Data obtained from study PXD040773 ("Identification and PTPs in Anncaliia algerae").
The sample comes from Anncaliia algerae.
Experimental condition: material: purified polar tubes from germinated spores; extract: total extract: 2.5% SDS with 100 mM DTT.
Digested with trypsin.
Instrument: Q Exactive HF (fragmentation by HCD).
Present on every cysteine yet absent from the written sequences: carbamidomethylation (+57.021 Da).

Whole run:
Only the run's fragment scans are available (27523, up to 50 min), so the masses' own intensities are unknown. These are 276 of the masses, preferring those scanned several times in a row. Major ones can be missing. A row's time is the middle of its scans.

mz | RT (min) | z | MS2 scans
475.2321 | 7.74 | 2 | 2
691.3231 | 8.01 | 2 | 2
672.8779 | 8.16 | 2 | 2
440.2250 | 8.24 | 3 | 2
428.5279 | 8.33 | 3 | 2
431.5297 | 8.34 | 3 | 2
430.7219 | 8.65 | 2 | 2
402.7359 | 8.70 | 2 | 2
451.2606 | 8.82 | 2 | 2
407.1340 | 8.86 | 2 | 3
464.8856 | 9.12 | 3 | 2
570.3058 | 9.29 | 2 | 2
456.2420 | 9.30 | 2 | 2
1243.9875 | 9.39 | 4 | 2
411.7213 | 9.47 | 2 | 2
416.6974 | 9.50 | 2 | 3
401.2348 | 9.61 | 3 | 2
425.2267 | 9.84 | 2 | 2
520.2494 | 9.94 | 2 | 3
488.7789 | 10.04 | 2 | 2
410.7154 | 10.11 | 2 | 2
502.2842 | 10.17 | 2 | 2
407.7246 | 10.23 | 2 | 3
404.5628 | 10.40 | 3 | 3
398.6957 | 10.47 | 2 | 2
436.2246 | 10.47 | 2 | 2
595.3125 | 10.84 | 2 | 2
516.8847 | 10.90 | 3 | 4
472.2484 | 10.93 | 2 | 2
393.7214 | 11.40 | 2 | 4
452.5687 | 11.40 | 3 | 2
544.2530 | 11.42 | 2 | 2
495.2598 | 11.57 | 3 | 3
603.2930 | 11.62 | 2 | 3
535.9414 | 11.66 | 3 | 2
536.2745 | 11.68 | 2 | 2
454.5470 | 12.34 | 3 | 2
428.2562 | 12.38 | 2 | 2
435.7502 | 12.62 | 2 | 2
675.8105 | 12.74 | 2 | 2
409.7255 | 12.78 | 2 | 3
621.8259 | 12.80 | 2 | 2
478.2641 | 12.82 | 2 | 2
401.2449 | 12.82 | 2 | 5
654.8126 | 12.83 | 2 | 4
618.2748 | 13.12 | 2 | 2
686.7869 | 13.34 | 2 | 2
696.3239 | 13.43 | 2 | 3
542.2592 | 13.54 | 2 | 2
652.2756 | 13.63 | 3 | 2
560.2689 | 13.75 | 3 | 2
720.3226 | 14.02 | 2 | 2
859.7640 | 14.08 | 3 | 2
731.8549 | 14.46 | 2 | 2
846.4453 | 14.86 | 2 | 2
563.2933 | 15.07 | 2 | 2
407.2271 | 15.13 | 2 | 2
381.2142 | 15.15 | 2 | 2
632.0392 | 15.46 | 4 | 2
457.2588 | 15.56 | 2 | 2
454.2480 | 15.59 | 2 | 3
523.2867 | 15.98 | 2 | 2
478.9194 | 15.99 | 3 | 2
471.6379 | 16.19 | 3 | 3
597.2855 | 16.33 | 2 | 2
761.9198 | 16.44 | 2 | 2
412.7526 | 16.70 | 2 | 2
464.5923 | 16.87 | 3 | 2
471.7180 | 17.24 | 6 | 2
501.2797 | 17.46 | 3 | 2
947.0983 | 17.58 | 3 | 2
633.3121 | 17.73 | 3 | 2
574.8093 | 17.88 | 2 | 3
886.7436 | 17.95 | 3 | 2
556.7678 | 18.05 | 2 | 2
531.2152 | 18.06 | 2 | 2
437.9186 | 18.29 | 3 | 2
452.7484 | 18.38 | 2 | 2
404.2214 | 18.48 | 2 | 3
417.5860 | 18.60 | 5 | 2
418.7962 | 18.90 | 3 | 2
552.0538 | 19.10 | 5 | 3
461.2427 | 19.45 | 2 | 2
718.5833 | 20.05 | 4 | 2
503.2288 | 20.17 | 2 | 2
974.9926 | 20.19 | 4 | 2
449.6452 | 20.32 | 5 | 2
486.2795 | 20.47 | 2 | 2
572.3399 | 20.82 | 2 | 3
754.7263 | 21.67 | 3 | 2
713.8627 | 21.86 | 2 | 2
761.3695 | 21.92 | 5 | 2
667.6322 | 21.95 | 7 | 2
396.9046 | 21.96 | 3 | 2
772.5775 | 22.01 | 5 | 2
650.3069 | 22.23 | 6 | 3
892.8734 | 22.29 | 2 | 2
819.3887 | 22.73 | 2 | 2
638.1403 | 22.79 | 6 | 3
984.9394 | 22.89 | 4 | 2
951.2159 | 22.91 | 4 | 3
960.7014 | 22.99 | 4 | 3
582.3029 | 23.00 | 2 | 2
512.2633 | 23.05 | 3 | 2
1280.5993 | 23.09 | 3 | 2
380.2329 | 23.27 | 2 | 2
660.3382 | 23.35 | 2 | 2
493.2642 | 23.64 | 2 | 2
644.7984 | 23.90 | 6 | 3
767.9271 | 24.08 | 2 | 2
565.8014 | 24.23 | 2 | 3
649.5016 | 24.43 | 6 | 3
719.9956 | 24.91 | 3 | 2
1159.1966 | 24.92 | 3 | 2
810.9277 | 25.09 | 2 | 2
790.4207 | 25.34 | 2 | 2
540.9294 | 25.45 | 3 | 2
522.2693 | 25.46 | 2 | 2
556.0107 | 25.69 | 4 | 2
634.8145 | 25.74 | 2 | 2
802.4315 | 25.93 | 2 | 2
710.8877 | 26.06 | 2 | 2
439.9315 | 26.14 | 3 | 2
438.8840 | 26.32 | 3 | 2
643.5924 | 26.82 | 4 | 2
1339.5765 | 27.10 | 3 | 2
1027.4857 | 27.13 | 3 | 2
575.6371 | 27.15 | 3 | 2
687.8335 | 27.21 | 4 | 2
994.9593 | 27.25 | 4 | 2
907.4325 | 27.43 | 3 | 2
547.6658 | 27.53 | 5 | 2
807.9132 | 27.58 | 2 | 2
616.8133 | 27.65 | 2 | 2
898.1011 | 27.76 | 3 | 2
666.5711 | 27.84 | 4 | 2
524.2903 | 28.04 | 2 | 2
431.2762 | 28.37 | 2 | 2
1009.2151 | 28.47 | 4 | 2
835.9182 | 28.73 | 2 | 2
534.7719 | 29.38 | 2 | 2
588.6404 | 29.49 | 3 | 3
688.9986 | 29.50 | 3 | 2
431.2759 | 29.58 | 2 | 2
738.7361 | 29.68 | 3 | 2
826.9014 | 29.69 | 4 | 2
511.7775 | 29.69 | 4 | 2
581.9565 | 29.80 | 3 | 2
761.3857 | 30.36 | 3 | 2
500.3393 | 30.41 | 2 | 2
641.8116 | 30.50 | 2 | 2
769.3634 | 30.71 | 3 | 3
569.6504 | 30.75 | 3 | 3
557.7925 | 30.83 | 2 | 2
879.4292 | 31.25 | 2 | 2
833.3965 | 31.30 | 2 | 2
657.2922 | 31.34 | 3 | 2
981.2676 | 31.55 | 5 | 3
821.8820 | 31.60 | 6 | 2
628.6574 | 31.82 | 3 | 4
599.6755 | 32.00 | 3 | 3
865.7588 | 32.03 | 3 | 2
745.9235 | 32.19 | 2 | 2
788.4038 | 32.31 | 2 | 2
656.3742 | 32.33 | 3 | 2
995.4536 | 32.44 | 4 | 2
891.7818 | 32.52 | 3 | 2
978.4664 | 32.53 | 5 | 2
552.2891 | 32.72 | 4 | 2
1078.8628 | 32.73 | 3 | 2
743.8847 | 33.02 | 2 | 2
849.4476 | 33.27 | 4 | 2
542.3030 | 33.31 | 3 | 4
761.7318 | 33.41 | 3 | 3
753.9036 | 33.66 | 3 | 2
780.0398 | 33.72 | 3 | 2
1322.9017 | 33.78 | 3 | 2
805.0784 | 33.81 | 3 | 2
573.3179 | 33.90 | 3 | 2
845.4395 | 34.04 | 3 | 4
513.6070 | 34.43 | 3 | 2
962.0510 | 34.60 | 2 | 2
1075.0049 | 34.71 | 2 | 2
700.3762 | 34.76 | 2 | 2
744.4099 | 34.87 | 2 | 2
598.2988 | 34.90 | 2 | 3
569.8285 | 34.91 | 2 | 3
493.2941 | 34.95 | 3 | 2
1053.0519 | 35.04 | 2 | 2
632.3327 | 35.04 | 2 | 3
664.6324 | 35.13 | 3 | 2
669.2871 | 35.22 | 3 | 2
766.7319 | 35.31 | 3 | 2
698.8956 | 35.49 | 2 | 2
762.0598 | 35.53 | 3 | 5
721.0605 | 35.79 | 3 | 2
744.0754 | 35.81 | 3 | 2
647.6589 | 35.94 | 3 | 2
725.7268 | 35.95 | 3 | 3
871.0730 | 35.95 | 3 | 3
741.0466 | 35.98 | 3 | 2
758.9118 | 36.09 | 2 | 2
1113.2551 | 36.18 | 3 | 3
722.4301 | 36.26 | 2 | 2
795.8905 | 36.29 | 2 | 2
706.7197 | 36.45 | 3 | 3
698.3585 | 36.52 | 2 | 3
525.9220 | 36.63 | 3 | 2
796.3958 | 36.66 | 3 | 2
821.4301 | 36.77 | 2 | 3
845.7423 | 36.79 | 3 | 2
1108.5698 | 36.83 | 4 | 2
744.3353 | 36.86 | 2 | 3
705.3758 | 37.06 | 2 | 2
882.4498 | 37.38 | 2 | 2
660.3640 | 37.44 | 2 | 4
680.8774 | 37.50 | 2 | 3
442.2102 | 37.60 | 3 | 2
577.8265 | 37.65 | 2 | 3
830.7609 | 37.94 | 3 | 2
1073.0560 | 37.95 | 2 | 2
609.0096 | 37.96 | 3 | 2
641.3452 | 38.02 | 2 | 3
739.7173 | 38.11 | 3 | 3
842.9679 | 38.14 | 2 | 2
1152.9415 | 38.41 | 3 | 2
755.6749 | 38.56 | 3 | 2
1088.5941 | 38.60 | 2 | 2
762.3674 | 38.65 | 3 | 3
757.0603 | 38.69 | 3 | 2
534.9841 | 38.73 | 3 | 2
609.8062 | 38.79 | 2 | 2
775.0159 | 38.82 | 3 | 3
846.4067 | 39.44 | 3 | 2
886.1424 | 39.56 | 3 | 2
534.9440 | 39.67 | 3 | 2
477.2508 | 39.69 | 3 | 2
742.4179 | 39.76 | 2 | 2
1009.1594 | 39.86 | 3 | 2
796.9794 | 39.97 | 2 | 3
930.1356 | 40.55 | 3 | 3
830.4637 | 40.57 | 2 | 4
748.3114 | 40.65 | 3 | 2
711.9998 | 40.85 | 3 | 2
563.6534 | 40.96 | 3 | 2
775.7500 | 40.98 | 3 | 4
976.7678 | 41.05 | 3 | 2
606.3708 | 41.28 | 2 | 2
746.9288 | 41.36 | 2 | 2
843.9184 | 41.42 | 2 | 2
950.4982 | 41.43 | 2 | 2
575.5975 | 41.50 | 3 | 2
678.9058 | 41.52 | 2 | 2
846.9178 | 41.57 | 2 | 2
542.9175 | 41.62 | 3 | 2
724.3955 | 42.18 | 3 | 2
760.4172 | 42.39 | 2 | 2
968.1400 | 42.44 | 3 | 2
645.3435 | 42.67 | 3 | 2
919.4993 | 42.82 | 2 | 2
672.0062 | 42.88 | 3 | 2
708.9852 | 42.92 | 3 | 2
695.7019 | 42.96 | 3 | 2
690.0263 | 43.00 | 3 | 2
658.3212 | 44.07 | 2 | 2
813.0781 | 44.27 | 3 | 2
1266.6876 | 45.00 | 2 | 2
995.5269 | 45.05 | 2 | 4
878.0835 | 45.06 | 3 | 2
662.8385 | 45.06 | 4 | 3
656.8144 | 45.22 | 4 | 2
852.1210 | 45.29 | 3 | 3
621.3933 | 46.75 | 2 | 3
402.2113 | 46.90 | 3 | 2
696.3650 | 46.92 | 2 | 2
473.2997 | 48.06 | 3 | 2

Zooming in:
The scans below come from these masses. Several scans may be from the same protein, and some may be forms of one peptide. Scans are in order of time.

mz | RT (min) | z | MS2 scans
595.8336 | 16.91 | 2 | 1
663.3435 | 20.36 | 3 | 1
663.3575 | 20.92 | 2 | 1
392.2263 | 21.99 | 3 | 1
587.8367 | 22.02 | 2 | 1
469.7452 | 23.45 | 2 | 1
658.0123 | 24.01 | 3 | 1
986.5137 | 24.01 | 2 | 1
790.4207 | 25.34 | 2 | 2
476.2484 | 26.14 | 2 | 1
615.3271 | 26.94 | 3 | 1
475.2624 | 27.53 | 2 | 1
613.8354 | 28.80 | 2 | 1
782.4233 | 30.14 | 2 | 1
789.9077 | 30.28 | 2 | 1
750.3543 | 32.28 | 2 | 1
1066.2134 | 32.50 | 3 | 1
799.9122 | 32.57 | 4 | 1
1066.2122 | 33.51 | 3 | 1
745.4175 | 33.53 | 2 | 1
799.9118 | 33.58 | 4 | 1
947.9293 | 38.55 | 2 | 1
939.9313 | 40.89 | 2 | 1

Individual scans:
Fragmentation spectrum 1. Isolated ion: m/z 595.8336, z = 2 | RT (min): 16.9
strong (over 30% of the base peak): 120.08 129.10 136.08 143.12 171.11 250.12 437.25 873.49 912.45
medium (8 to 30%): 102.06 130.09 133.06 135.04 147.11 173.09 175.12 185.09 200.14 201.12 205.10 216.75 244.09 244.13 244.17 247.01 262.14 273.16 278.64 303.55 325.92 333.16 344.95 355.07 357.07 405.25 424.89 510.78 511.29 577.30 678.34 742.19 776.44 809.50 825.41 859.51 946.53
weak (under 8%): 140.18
Possible peptides:
- AVFPSIM(ox)GKPK	near certain
What each peak is: 147.11 = y1, 244.17 = y2, 776.44 = y7, 873.49 = y8, 437.25 = y8²⁺, 510.78 = y9²⁺, 171.11 = b2, 129.10 = y1-H2O, 130.09 = y1-NH3, 405.25 = y8-CH4SO²⁺, 143.12 = a2, 333.16 = int(M(ox)GK), 120.08 = immonium F

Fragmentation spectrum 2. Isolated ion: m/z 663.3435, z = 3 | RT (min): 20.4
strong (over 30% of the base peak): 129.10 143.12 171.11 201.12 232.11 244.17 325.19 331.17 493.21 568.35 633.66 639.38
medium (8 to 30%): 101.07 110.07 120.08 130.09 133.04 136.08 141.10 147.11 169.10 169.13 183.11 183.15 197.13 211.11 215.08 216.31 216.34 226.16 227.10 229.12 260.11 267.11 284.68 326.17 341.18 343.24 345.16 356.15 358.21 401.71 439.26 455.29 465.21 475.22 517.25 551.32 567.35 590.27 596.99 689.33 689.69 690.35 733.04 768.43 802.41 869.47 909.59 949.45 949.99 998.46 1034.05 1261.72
Possible peptides:
- VAPEEHPVLM(ox)TEAPLNPK	very likely
What each peak is: 147.11 = y1, 244.17 = y2, 358.21 = y3, 568.35 = y5, 284.68 = y5²⁺, 639.38 = y6, 768.43 = y7, 869.47 = y8, 171.11 = b2, 129.10 = y1-H2O, 130.09 = y1-NH3, 226.16 = y2-H2O, 341.18 = y3-NH3, 551.32 = y5-NH3, 1261.72 = y12-CH4SO, 143.12 = a2, 325.19 = int(PLN), 356.15 = int(PEE), 493.21 = int(PEEH), 689.33 = int(PEEHPV), 110.07 = immonium H

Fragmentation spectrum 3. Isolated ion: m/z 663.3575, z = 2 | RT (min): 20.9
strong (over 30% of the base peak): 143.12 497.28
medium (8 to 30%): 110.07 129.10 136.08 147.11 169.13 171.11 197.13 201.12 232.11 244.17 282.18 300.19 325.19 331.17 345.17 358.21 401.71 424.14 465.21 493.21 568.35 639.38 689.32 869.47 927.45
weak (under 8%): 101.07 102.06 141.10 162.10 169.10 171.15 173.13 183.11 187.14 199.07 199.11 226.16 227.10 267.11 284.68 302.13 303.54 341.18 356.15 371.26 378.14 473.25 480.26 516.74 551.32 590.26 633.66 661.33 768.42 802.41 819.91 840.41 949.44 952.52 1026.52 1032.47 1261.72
Relative to scan 2, this peptide measures about 662.31 Da lighter. The peaks in common include scan 2's y1, y2, y3, y5, y6, y7 and y8.
Possible peptides:
- PVLM(ox)TEAPLNPK	near certain
What each peak is: 147.11 = y1, 244.17 = y2, 358.21 = y3, 568.35 = y5, 639.38 = y6, 768.42 = y7, 869.47 = y8, 197.13 = b2, 129.10 = y1-H2O, 226.16 = y2-H2O, 341.18 = y3-NH3, 551.32 = y5-NH3, 169.13 = a2, 102.06 = immonium E

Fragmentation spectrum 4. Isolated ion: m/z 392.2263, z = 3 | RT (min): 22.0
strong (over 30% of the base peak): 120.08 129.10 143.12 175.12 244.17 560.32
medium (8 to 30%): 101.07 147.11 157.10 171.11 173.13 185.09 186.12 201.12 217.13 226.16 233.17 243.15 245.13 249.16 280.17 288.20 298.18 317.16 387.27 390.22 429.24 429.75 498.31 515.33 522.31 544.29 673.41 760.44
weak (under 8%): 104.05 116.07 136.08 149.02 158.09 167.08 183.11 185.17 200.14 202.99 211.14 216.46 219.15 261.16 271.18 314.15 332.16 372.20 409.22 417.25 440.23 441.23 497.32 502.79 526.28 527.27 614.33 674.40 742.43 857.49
Compared with scan 1, this peptide measures about 16.00 Da lighter. The peaks in common include scan 1's b2, y1 and y2. Shifted by that mass, divided by the ion's charge: that scan's y7 to 760.44, y8 to 857.49, y9²⁺ to 502.79.
Possible peptides:
- AVFPSIMGKPK	near certain
What each peak is: 147.11 = y1, 244.17 = y2, 560.32 = y5, 673.41 = y6, 760.44 = y7, 857.49 = y8, 502.79 = y9²⁺, 171.11 = b2, 129.10 = y1-H2O, 226.16 = y2-H2O, 742.43 = y7-H2O, 372.20 = y7-NH3²⁺, 143.12 = a2, 280.17 = int(PSI-H2O), 298.18 = int(PSI), 314.15 = int(FPS-H2O), 317.16 = int(MGK), 332.16 = int(FPS), 104.05 = immonium M, 120.08 = immonium F

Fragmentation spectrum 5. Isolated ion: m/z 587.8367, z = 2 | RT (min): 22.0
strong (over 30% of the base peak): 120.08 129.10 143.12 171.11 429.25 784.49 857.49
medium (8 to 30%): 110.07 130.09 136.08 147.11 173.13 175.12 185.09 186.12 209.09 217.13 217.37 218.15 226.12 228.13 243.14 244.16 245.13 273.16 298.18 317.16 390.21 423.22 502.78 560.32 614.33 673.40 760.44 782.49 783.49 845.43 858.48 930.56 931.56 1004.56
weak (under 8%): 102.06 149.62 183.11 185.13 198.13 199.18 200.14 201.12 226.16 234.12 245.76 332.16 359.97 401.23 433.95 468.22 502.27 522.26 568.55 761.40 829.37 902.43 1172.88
Same neutral mass as scan 4, in a different charge state and at about the same time. The peaks in common include scan 4's b2, y1, y2, y5, y6, y7, y8 and y9²⁺.
Possible peptides:
- AVFPSIMGKPK	near certain
What each peak is: 147.11 = y1, 244.16 = y2, 560.32 = y5, 673.40 = y6, 760.44 = y7, 857.49 = y8, 429.25 = y8²⁺, 1004.56 = y9, 502.78 = y9²⁺, 171.11 = b2, 502.27 = b5, 129.10 = y1-H2O, 130.09 = y1-NH3, 226.16 = y2-H2O, 143.12 = a2, 173.13 = int(SI-CO), 183.11 = int(SI-H2O), 185.09 = int(PS), 186.12 = int(GK), 201.12 = int(SI), 217.13 = int(FP-CO), 245.13 = int(FP), 298.18 = int(PSI), 317.16 = int(MGK), 332.16 = int(FPS), 614.33 = int(PSIMGK), 120.08 = immonium F

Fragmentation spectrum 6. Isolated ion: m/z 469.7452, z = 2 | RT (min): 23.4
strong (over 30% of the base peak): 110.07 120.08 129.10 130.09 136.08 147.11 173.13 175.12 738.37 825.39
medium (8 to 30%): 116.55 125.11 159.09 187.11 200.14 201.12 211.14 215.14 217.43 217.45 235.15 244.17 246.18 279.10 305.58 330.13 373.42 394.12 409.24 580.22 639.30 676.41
Possible peptides:
- LSVDDYVK	near certain
What each peak is: 147.11 = y1, 246.18 = y2, 409.24 = y3, 639.30 = y5, 738.37 = y6, 825.39 = y7, 201.12 = b2, 129.10 = y1-H2O, 130.09 = y1-NH3, 173.13 = a2, 187.11 = int(SV), 279.10 = int(DY), 330.13 = int(VDD), 394.12 = int(DDY), 136.08 = immonium Y

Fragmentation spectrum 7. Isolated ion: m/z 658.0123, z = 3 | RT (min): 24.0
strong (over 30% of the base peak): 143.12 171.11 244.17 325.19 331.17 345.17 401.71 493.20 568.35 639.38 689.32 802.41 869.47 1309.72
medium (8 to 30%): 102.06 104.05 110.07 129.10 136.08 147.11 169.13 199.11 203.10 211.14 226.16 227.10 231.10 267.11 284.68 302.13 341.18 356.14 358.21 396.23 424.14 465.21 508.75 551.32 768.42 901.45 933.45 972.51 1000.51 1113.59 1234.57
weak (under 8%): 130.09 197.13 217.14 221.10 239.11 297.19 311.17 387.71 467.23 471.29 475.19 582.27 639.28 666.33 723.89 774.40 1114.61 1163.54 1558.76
Against scan 2, this peptide measures about 15.99 Da lighter. Recurring here: scan 2's y1, y2, y3, y5, y5²⁺, y6, y7 and y8.
Possible peptides:
- VAPEEHPVLMTEAPLNPK	near certain
What each peak is: 147.11 = y1, 244.17 = y2, 358.21 = y3, 471.29 = y4, 568.35 = y5, 284.68 = y5²⁺, 639.38 = y6, 768.42 = y7, 869.47 = y8, 1000.51 = y9, 1113.59 = y10, 1309.72 = y12, 723.89 = y13²⁺, 901.45 = y16²⁺, 171.11 = b2, 972.51 = b9, 129.10 = y1-H2O, 130.09 = y1-NH3, 226.16 = y2-H2O, 341.18 = y3-NH3, 551.32 = y5-NH3, 143.12 = a2, 169.13 = int(PV-CO), 197.13 = int(PV), 199.11 = int(PE-CO), 203.10 = int(TE-CO), 211.14 = int(PL), 227.10 = int(PE), 231.10 = int(TE), 239.11 = int(EH-CO), 267.11 = int(EH), 302.13 = int(TEA), 325.19 = int(PLN), 356.14 = int(PEE), 396.23 = int(APLN), 493.20 = int(PEEH), 689.32 = int(PEEHPV), 102.06 = immonium E, 104.05 = immonium M, 110.07 = immonium H

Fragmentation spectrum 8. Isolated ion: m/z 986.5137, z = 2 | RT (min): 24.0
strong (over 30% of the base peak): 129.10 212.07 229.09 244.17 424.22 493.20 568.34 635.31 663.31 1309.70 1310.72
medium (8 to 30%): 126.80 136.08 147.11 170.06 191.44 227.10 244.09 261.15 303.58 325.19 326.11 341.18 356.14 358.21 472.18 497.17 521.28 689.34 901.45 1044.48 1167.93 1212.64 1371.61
The same neutral mass as scan 7, at another charge and at about the same time. Recurring here: that scan's y1, y2, y3, y5, y12 and y16²⁺.
Possible peptides:
- VAPEEHPVLMTEAPLNPK	very likely
What each peak is: 147.11 = y1, 244.17 = y2, 358.21 = y3, 568.34 = y5, 1309.70 = y12, 901.45 = y16²⁺, 663.31 = b6, 129.10 = y1-H2O, 341.18 = y3-NH3, 635.31 = a6, 325.19 = int(PLN), 356.14 = int(PEE), 493.20 = int(PEEH)

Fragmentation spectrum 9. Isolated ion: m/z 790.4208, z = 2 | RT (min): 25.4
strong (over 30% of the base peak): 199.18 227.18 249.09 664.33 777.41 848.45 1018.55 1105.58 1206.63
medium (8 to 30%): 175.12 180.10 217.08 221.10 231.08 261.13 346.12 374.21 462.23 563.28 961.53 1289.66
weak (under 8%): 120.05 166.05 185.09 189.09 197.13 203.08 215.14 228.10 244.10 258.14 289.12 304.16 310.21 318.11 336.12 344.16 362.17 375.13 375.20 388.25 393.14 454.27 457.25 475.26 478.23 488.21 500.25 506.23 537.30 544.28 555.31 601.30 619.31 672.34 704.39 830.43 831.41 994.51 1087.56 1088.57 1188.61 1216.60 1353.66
Possible peptides:
- LLM(ox)TSGIALTTSAER	near certain
What each peak is: 175.12 = y1, 304.16 = y2, 462.23 = y4, 563.28 = y5, 664.33 = y6, 777.41 = y7, 848.45 = y8, 961.53 = y9, 1018.55 = y10, 1105.58 = y11, 1206.63 = y12, 1353.66 = y13, 227.18 = b2, 374.21 = b3, 475.26 = b4, 619.31 = b6, 830.43 = y8-H2O, 831.41 = y8-NH3, 1188.61 = y12-H2O, 1289.66 = y13-CH4SO, 310.21 = b3-CH4SO, 457.25 = b4-H2O, 544.28 = b5-H2O, 555.31 = b6-CH4SO, 601.30 = b6-H2O, 199.18 = a2, 189.09 = int(TS), 197.13 = int(LT-H2O), 215.14 = int(LT), 221.10 = int(M(ox)T-CO), 231.08 = int(M(ox)T-H2O), 249.09 = int(M(ox)T), 258.14 = int(SGI), 261.13 = int(LM(ox)), 318.11 = int(M(ox)TS-H2O), 336.12 = int(M(ox)TS), 344.16 = int(LM(ox)T-H2O), 362.17 = int(LM(ox)T), 393.14 = int(M(ox)TSG)

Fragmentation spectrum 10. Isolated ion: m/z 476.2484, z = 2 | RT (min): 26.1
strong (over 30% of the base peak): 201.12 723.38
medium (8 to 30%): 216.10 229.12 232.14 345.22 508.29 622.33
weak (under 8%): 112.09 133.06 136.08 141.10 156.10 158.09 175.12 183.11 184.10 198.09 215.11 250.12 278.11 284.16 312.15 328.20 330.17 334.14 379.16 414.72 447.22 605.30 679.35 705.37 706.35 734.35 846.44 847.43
Possible peptides:
- DITNYLGR	near certain
What each peak is: 175.12 = y1, 232.14 = y2, 345.22 = y3, 508.29 = y4, 622.33 = y5, 723.38 = y6, 229.12 = b2, 330.17 = b3, 158.09 = y1-NH3, 215.11 = y2-NH3, 328.20 = y3-NH3, 605.30 = y5-NH3, 705.37 = y6-H2O, 706.35 = y6-NH3, 312.15 = b3-H2O, 201.12 = a2, 198.09 = int(TN-H2O), 216.10 = int(TN), 250.12 = int(NY-CO), 278.11 = int(NY), 379.16 = int(TNY), 112.09 = immonium R-NH3, 136.08 = immonium Y

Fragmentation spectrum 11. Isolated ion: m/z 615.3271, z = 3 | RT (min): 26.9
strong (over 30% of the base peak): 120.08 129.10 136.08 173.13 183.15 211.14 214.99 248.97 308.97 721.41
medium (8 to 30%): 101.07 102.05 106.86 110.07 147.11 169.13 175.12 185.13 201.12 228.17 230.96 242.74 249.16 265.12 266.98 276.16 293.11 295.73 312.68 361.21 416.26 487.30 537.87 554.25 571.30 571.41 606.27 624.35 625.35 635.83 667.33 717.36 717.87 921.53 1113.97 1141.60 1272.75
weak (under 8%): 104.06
Possible peptides:
- TVPIYEGYSLPHAIQR	near certain
What each peak is: 175.12 = y1, 416.26 = y3, 487.30 = y4, 624.35 = y5, 312.68 = y5²⁺, 721.41 = y6, 361.21 = y6²⁺, 921.53 = y8, 1141.60 = y10, 571.30 = y10²⁺, 635.83 = y11²⁺, 717.36 = y12²⁺, 201.12 = b2, 173.13 = a2, 101.07 = immonium Q, 102.05 = immonium E, 110.07 = immonium H, 136.08 = immonium Y

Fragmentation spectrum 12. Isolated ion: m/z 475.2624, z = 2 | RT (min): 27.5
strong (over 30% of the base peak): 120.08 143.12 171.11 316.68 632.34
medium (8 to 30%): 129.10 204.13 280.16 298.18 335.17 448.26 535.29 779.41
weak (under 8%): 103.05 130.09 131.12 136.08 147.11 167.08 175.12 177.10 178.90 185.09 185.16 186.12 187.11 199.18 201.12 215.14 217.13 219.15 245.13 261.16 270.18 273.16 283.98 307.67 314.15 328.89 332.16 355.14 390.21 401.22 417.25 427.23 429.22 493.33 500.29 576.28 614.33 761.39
Against scan 4, this peptide measures about 225.15 Da lighter. Recurring here: that scan's b2 and y1. Shifted by that mass, divided by the ion's charge: scan 4's y5 to 335.17 (y3 here), y6 to 448.26 (y4 here), y7 to 535.29 (y5 here), y8 to 632.34 (y6 here), y9²⁺ to 390.21 (y7²⁺ here).
Possible peptides:
- AVFPSIMGK	near certain
What each peak is: 147.11 = y1, 204.13 = y2, 335.17 = y3, 448.26 = y4, 535.29 = y5, 632.34 = y6, 316.68 = y6²⁺, 779.41 = y7, 390.21 = y7²⁺, 171.11 = b2, 129.10 = y1-H2O, 130.09 = y1-NH3, 186.12 = y2-H2O, 187.11 = y2-NH3, 614.33 = y6-H2O, 307.67 = y6-H2O²⁺, 761.39 = y7-H2O, 143.12 = a2, 167.08 = int(PS-H2O), 185.09 = int(PS), 201.12 = int(SI), 217.13 = int(FP-CO), 245.13 = int(FP), 280.16 = int(PSI-H2O), 298.18 = int(PSI), 314.15 = int(FPS-H2O), 332.16 = int(FPS), 429.22 = int(PSIM), 120.08 = immonium F

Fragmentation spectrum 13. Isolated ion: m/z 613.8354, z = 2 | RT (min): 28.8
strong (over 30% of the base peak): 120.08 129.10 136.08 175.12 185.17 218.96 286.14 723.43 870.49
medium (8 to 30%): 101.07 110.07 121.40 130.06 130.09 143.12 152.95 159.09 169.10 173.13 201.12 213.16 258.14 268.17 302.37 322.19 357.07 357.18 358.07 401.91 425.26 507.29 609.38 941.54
Possible peptides:
- DGLAFNAIIHR	likely
- DGLAFNALIHR	long shot
I/L variants: identical fragment masses.
What each peak is (top candidate): 175.12 = y1, 425.26 = y3, 609.38 = y5, 723.43 = y6, 870.49 = y7, 941.54 = y8, 286.14 = b3, 357.18 = b4, 258.14 = a3, 110.07 = immonium H, 120.08 = immonium F

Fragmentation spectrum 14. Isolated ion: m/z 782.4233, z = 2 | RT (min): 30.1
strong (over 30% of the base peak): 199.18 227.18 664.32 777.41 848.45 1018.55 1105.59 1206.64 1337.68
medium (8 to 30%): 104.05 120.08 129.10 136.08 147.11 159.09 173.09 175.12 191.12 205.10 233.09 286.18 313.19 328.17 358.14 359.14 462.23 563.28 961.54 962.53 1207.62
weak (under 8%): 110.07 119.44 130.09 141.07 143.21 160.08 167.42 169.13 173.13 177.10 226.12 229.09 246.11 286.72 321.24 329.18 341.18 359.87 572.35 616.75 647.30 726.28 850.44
Compared with scan 9, this peptide measures about 15.99 Da lighter. Shared peaks include scan 9's y5, y6, y7, y8, y9, y10, y11 and y12. Moved by the same mass: scan 9's y13 to 1337.68.
Possible peptides:
- LLMTSGIALTTSAER	near certain
What each peak is: 175.12 = y1, 462.23 = y4, 563.28 = y5, 664.32 = y6, 777.41 = y7, 848.45 = y8, 961.54 = y9, 1018.55 = y10, 1105.59 = y11, 1206.64 = y12, 1337.68 = y13, 227.18 = b2, 647.30 = y6-NH3, 199.18 = a2, 205.10 = int(MT-CO), 233.09 = int(MT), 246.11 = int(TSG), 286.18 = int(ALT), 329.18 = int(SGIA), 104.05 = immonium M

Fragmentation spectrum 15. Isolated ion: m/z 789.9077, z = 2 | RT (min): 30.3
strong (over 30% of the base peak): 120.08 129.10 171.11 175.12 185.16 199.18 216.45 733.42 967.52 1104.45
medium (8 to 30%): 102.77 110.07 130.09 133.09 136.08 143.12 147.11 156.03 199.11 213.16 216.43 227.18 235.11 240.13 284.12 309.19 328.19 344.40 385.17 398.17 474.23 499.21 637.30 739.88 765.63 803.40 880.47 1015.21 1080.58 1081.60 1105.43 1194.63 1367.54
Possible peptides:
- TPGENISFGSTILSR	likely
What each peak is: 175.12 = y1, 733.42 = y7, 967.52 = y9, 1194.63 = y11, 199.11 = b2, 385.17 = b4, 499.21 = b5, 171.11 = a2, 284.12 = int(PGE), 398.17 = int(PGEN), 120.08 = immonium F

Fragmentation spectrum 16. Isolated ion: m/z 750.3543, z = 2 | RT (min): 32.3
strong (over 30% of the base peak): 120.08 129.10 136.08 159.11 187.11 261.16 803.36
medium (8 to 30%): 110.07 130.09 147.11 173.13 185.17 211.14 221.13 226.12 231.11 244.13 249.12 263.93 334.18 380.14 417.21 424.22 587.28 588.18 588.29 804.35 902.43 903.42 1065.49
Possible peptides:
- SVFTYVSEYYNK	near certain
What each peak is: 147.11 = y1, 261.16 = y2, 424.22 = y3, 587.28 = y4, 803.36 = y6, 902.43 = y7, 1065.49 = y8, 187.11 = b2, 334.18 = b3, 129.10 = y1-H2O, 130.09 = y1-NH3, 244.13 = y2-NH3, 417.21 = b4-H2O, 159.11 = a2, 221.13 = int(FT-CO), 231.11 = int(FT-H2O), 249.12 = int(FT), 380.14 = int(SEY), 120.08 = immonium F, 136.08 = immonium Y

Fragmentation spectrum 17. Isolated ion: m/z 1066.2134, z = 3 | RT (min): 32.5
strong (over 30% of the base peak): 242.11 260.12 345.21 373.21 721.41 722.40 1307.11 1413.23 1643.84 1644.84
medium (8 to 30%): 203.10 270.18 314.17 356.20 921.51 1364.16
Possible peptides:
- TTGIVLDSGDGVTHTVPIYEGYSLPHAIQR	toss-up
What each peak is: 721.41 = y6, 921.51 = y8, 1643.84 = y14, 203.10 = b2, 260.12 = b3, 373.21 = b4, 242.11 = b3-H2O, 345.21 = a4, 270.18 = int(GIV), 1644.84 = y14 iso1

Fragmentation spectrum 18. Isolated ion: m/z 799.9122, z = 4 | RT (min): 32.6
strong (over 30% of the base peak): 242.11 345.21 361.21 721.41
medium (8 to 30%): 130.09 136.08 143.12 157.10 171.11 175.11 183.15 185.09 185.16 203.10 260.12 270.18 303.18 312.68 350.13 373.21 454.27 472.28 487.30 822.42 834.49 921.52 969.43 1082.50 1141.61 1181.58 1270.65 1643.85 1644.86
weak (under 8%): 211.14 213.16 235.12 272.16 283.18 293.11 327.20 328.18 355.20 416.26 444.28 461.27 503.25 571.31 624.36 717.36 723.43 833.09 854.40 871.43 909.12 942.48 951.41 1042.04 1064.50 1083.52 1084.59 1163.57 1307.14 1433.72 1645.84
Compared with scan 11, this peptide measures about 1352.66 Da heavier. Shared peaks include that scan's y5, y5²⁺, y6, y6²⁺, y8, y10, y10²⁺ and y12²⁺.
Possible peptides:
- TTGIVLDSGDGVTHTVPIYEGYSLPHAIQR	near certain
What each peak is: 303.18 = y2, 416.26 = y3, 487.30 = y4, 624.36 = y5, 312.68 = y5²⁺, 721.41 = y6, 361.21 = y6²⁺, 834.49 = y7, 921.52 = y8, 461.27 = y8²⁺, 1084.59 = y9, 1141.61 = y10, 571.31 = y10²⁺, 1270.65 = y11, 1433.72 = y12, 717.36 = y12²⁺, 1643.85 = y14, 822.42 = y14²⁺, 833.09 = y23³⁺, 871.43 = y24³⁺, 909.12 = y25³⁺, 203.10 = b2, 260.12 = b3, 373.21 = b4, 472.28 = b5, 185.09 = b2-H2O, 242.11 = b3-H2O, 355.20 = b4-H2O, 454.27 = b5-H2O, 175.11 = a2, 345.21 = a4, 444.28 = a5, 143.12 = int(GI-CO), 157.10 = int(GV), 171.11 = int(GI), 183.15 = int(PI-CO), 185.16 = int(IV-CO), 211.14 = int(PI), 213.16 = int(IV), 235.12 = int(PH), 270.18 = int(GIV), 272.16 = int(TGI), 293.11 = int(YE), 350.13 = int(YEG), 503.25 = int(PIYE), 136.08 = immonium Y, 1644.86 = y14 iso1

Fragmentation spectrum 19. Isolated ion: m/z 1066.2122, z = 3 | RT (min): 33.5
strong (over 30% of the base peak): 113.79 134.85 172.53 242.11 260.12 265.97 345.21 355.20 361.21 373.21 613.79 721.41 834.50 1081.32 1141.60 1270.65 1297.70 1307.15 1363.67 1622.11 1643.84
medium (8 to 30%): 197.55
The same neutral mass as scan 18, in a different charge state. The peaks in common include that scan's b3, b4, y6, y6²⁺, y7, y10, y11 and y14.
Possible peptides:
- TTGIVLDSGDGVTHTVPIYEGYSLPHAIQR	toss-up
What each peak is: 721.41 = y6, 361.21 = y6²⁺, 834.50 = y7, 1141.60 = y10, 1270.65 = y11, 1643.84 = y14, 260.12 = b3, 373.21 = b4, 242.11 = b3-H2O, 355.20 = b4-H2O, 345.21 = a4

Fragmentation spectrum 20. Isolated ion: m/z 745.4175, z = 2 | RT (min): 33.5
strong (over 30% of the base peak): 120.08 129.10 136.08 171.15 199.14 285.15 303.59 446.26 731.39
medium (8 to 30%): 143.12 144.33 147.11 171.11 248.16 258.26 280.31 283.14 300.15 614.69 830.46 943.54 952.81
Possible peptides:
- GLNYVLVAVDPTTK	near certain
What each peak is: 147.11 = y1, 248.16 = y2, 446.26 = y4, 731.39 = y7, 943.54 = y9, 171.11 = b2, 285.15 = b3, 129.10 = y1-H2O, 143.12 = a2, 136.08 = immonium Y

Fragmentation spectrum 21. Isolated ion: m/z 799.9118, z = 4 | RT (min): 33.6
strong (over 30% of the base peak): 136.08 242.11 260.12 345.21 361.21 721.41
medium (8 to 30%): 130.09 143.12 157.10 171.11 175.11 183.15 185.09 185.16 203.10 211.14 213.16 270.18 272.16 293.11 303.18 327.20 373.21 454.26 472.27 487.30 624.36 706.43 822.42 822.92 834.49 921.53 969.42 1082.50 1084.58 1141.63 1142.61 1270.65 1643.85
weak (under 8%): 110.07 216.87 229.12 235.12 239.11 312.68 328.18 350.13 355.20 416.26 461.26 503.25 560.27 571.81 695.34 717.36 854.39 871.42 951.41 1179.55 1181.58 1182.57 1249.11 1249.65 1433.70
Same precursor as scan 18. Recurring here: that scan's y8²⁺, y9, y11, y12, y12²⁺, y14, y14²⁺ and y24³⁺.
Possible peptides:
- TTGIVLDSGDGVTHTVPIYEGYSLPHAIQR	near certain
What each peak is: 303.18 = y2, 416.26 = y3, 487.30 = y4, 624.36 = y5, 312.68 = y5²⁺, 721.41 = y6, 361.21 = y6²⁺, 834.49 = y7, 921.53 = y8, 461.26 = y8²⁺, 1084.58 = y9, 1270.65 = y11, 1433.70 = y12, 717.36 = y12²⁺, 1643.85 = y14, 822.42 = y14²⁺, 1249.11 = y23²⁺, 871.42 = y24³⁺, 203.10 = b2, 260.12 = b3, 373.21 = b4, 472.27 = b5, 185.09 = b2-H2O, 242.11 = b3-H2O, 355.20 = b4-H2O, 454.26 = b5-H2O, 175.11 = a2, 345.21 = a4, 143.12 = int(GI-CO), 157.10 = int(GV), 171.11 = int(GI), 183.15 = int(PI-CO), 185.16 = int(IV-CO), 211.14 = int(PI), 213.16 = int(IV), 229.12 = int(LD), 235.12 = int(PH), 239.11 = int(TH), 270.18 = int(GIV), 272.16 = int(TGI), 293.11 = int(YE), 328.18 = int(VLD), 350.13 = int(YEG), 503.25 = int(PIYE), 560.27 = int(PIYEG), 110.07 = immonium H, 136.08 = immonium Y, 822.92 = y14²⁺ iso1

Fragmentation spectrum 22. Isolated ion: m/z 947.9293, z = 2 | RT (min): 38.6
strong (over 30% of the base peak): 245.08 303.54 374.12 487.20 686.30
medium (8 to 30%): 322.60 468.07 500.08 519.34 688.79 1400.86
Possible peptides:
- (ac)-SDEIQALVIDNGSGM(ox)CK	very likely
What each peak is: 245.08 = b2, 374.12 = b3, 487.20 = b4, 686.30 = b6

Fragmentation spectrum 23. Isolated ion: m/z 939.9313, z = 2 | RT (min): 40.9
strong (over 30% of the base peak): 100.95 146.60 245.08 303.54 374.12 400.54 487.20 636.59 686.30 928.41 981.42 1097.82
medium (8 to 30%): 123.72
Relative to scan 22, this peptide measures about 16.00 Da lighter. Recurring here: scan 22's b2, b3, b4 and b6.
Possible peptides:
- (ac)-SDEIQALVIDNGSGMCK	very likely
What each peak is: 981.42 = y9, 245.08 = b2, 374.12 = b3, 487.20 = b4, 686.30 = b6

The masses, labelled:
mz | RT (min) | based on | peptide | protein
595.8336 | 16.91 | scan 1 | AVFPSIM(ox)GKPK | Actin-2 (A0A059F032)
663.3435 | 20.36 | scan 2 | VAPEEHPVLM(ox)TEAPLNPK | Actin-2 (A0A059F032)
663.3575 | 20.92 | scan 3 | PVLM(ox)TEAPLNPK | Actin-2 (A0A059F032)
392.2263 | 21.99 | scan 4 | AVFPSIMGKPK | Actin-2 (A0A059F032)
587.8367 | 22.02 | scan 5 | AVFPSIMGKPK | Actin-2 (A0A059F032)
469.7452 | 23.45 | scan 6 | LSVDDYVK | Uncharacterized protein (A0A059F5J5)
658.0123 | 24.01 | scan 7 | VAPEEHPVLMTEAPLNPK | Actin-2 (A0A059F032)
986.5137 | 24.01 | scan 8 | VAPEEHPVLMTEAPLNPK | Actin-2 (A0A059F032)
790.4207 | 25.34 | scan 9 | LLM(ox)TSGIALTTSAER | Actin-2 (A0A059F032)
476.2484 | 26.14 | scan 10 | DITNYLGR | Actin-2 (A0A059F032)
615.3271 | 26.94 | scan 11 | TVPIYEGYSLPHAIQR | Actin-2 (A0A059F032)
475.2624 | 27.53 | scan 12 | AVFPSIMGK | Actin-2 (A0A059F032)
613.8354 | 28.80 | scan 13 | DGLAFNAIIHR (I or L uncertain) | Uncharacterized protein (A0A059F5J5)
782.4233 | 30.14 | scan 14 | LLMTSGIALTTSAER | Actin-2 (A0A059F032)
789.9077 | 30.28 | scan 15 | TPGENISFGSTILSR (uncertain) | DNA helicase (A0A059EWM2), if the peptide is right
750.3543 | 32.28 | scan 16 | SVFTYVSEYYNK | Uncharacterized protein (A0A059F5J5)
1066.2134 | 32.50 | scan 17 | TTGIVLDSGDGVTHTVPIYEGYSLPHAIQR (uncertain) | Actin-2 (A0A059F032), if the peptide is right
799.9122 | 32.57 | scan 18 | TTGIVLDSGDGVTHTVPIYEGYSLPHAIQR | Actin-2 (A0A059F032)
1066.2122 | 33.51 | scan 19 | TTGIVLDSGDGVTHTVPIYEGYSLPHAIQR (uncertain) | Actin-2 (A0A059F032), if the peptide is right
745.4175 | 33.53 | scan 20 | GLNYVLVAVDPTTK | Proteasome subunit beta (A0A059EX83)
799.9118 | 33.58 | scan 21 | TTGIVLDSGDGVTHTVPIYEGYSLPHAIQR | Actin-2 (A0A059F032)
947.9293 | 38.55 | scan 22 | (ac)-SDEIQALVIDNGSGM(ox)CK | Actin-2 (A0A059F032)
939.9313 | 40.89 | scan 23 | (ac)-SDEIQALVIDNGSGMCK | Actin-2 (A0A059F032)

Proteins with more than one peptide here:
- Scans 1, 2, 3, 4, 5, 7, 8, 9, 10, 11, 12, 14, 18, 21, 22 and 23: 9 peptides of Actin-2 (H312_02253, A0A059F032). These scans cover residues 2-18, 29-39, 96-113, 148-177 and 184-206 of its 372 residues. Scans 17 and 19 may belong here too.
- Scans 6, 13 and 16: 3 peptides of Uncharacterized protein (H312_00287, A0A059F5J5). These scans cover residues 157-167, 220-231 and 457-464 of its 556 residues.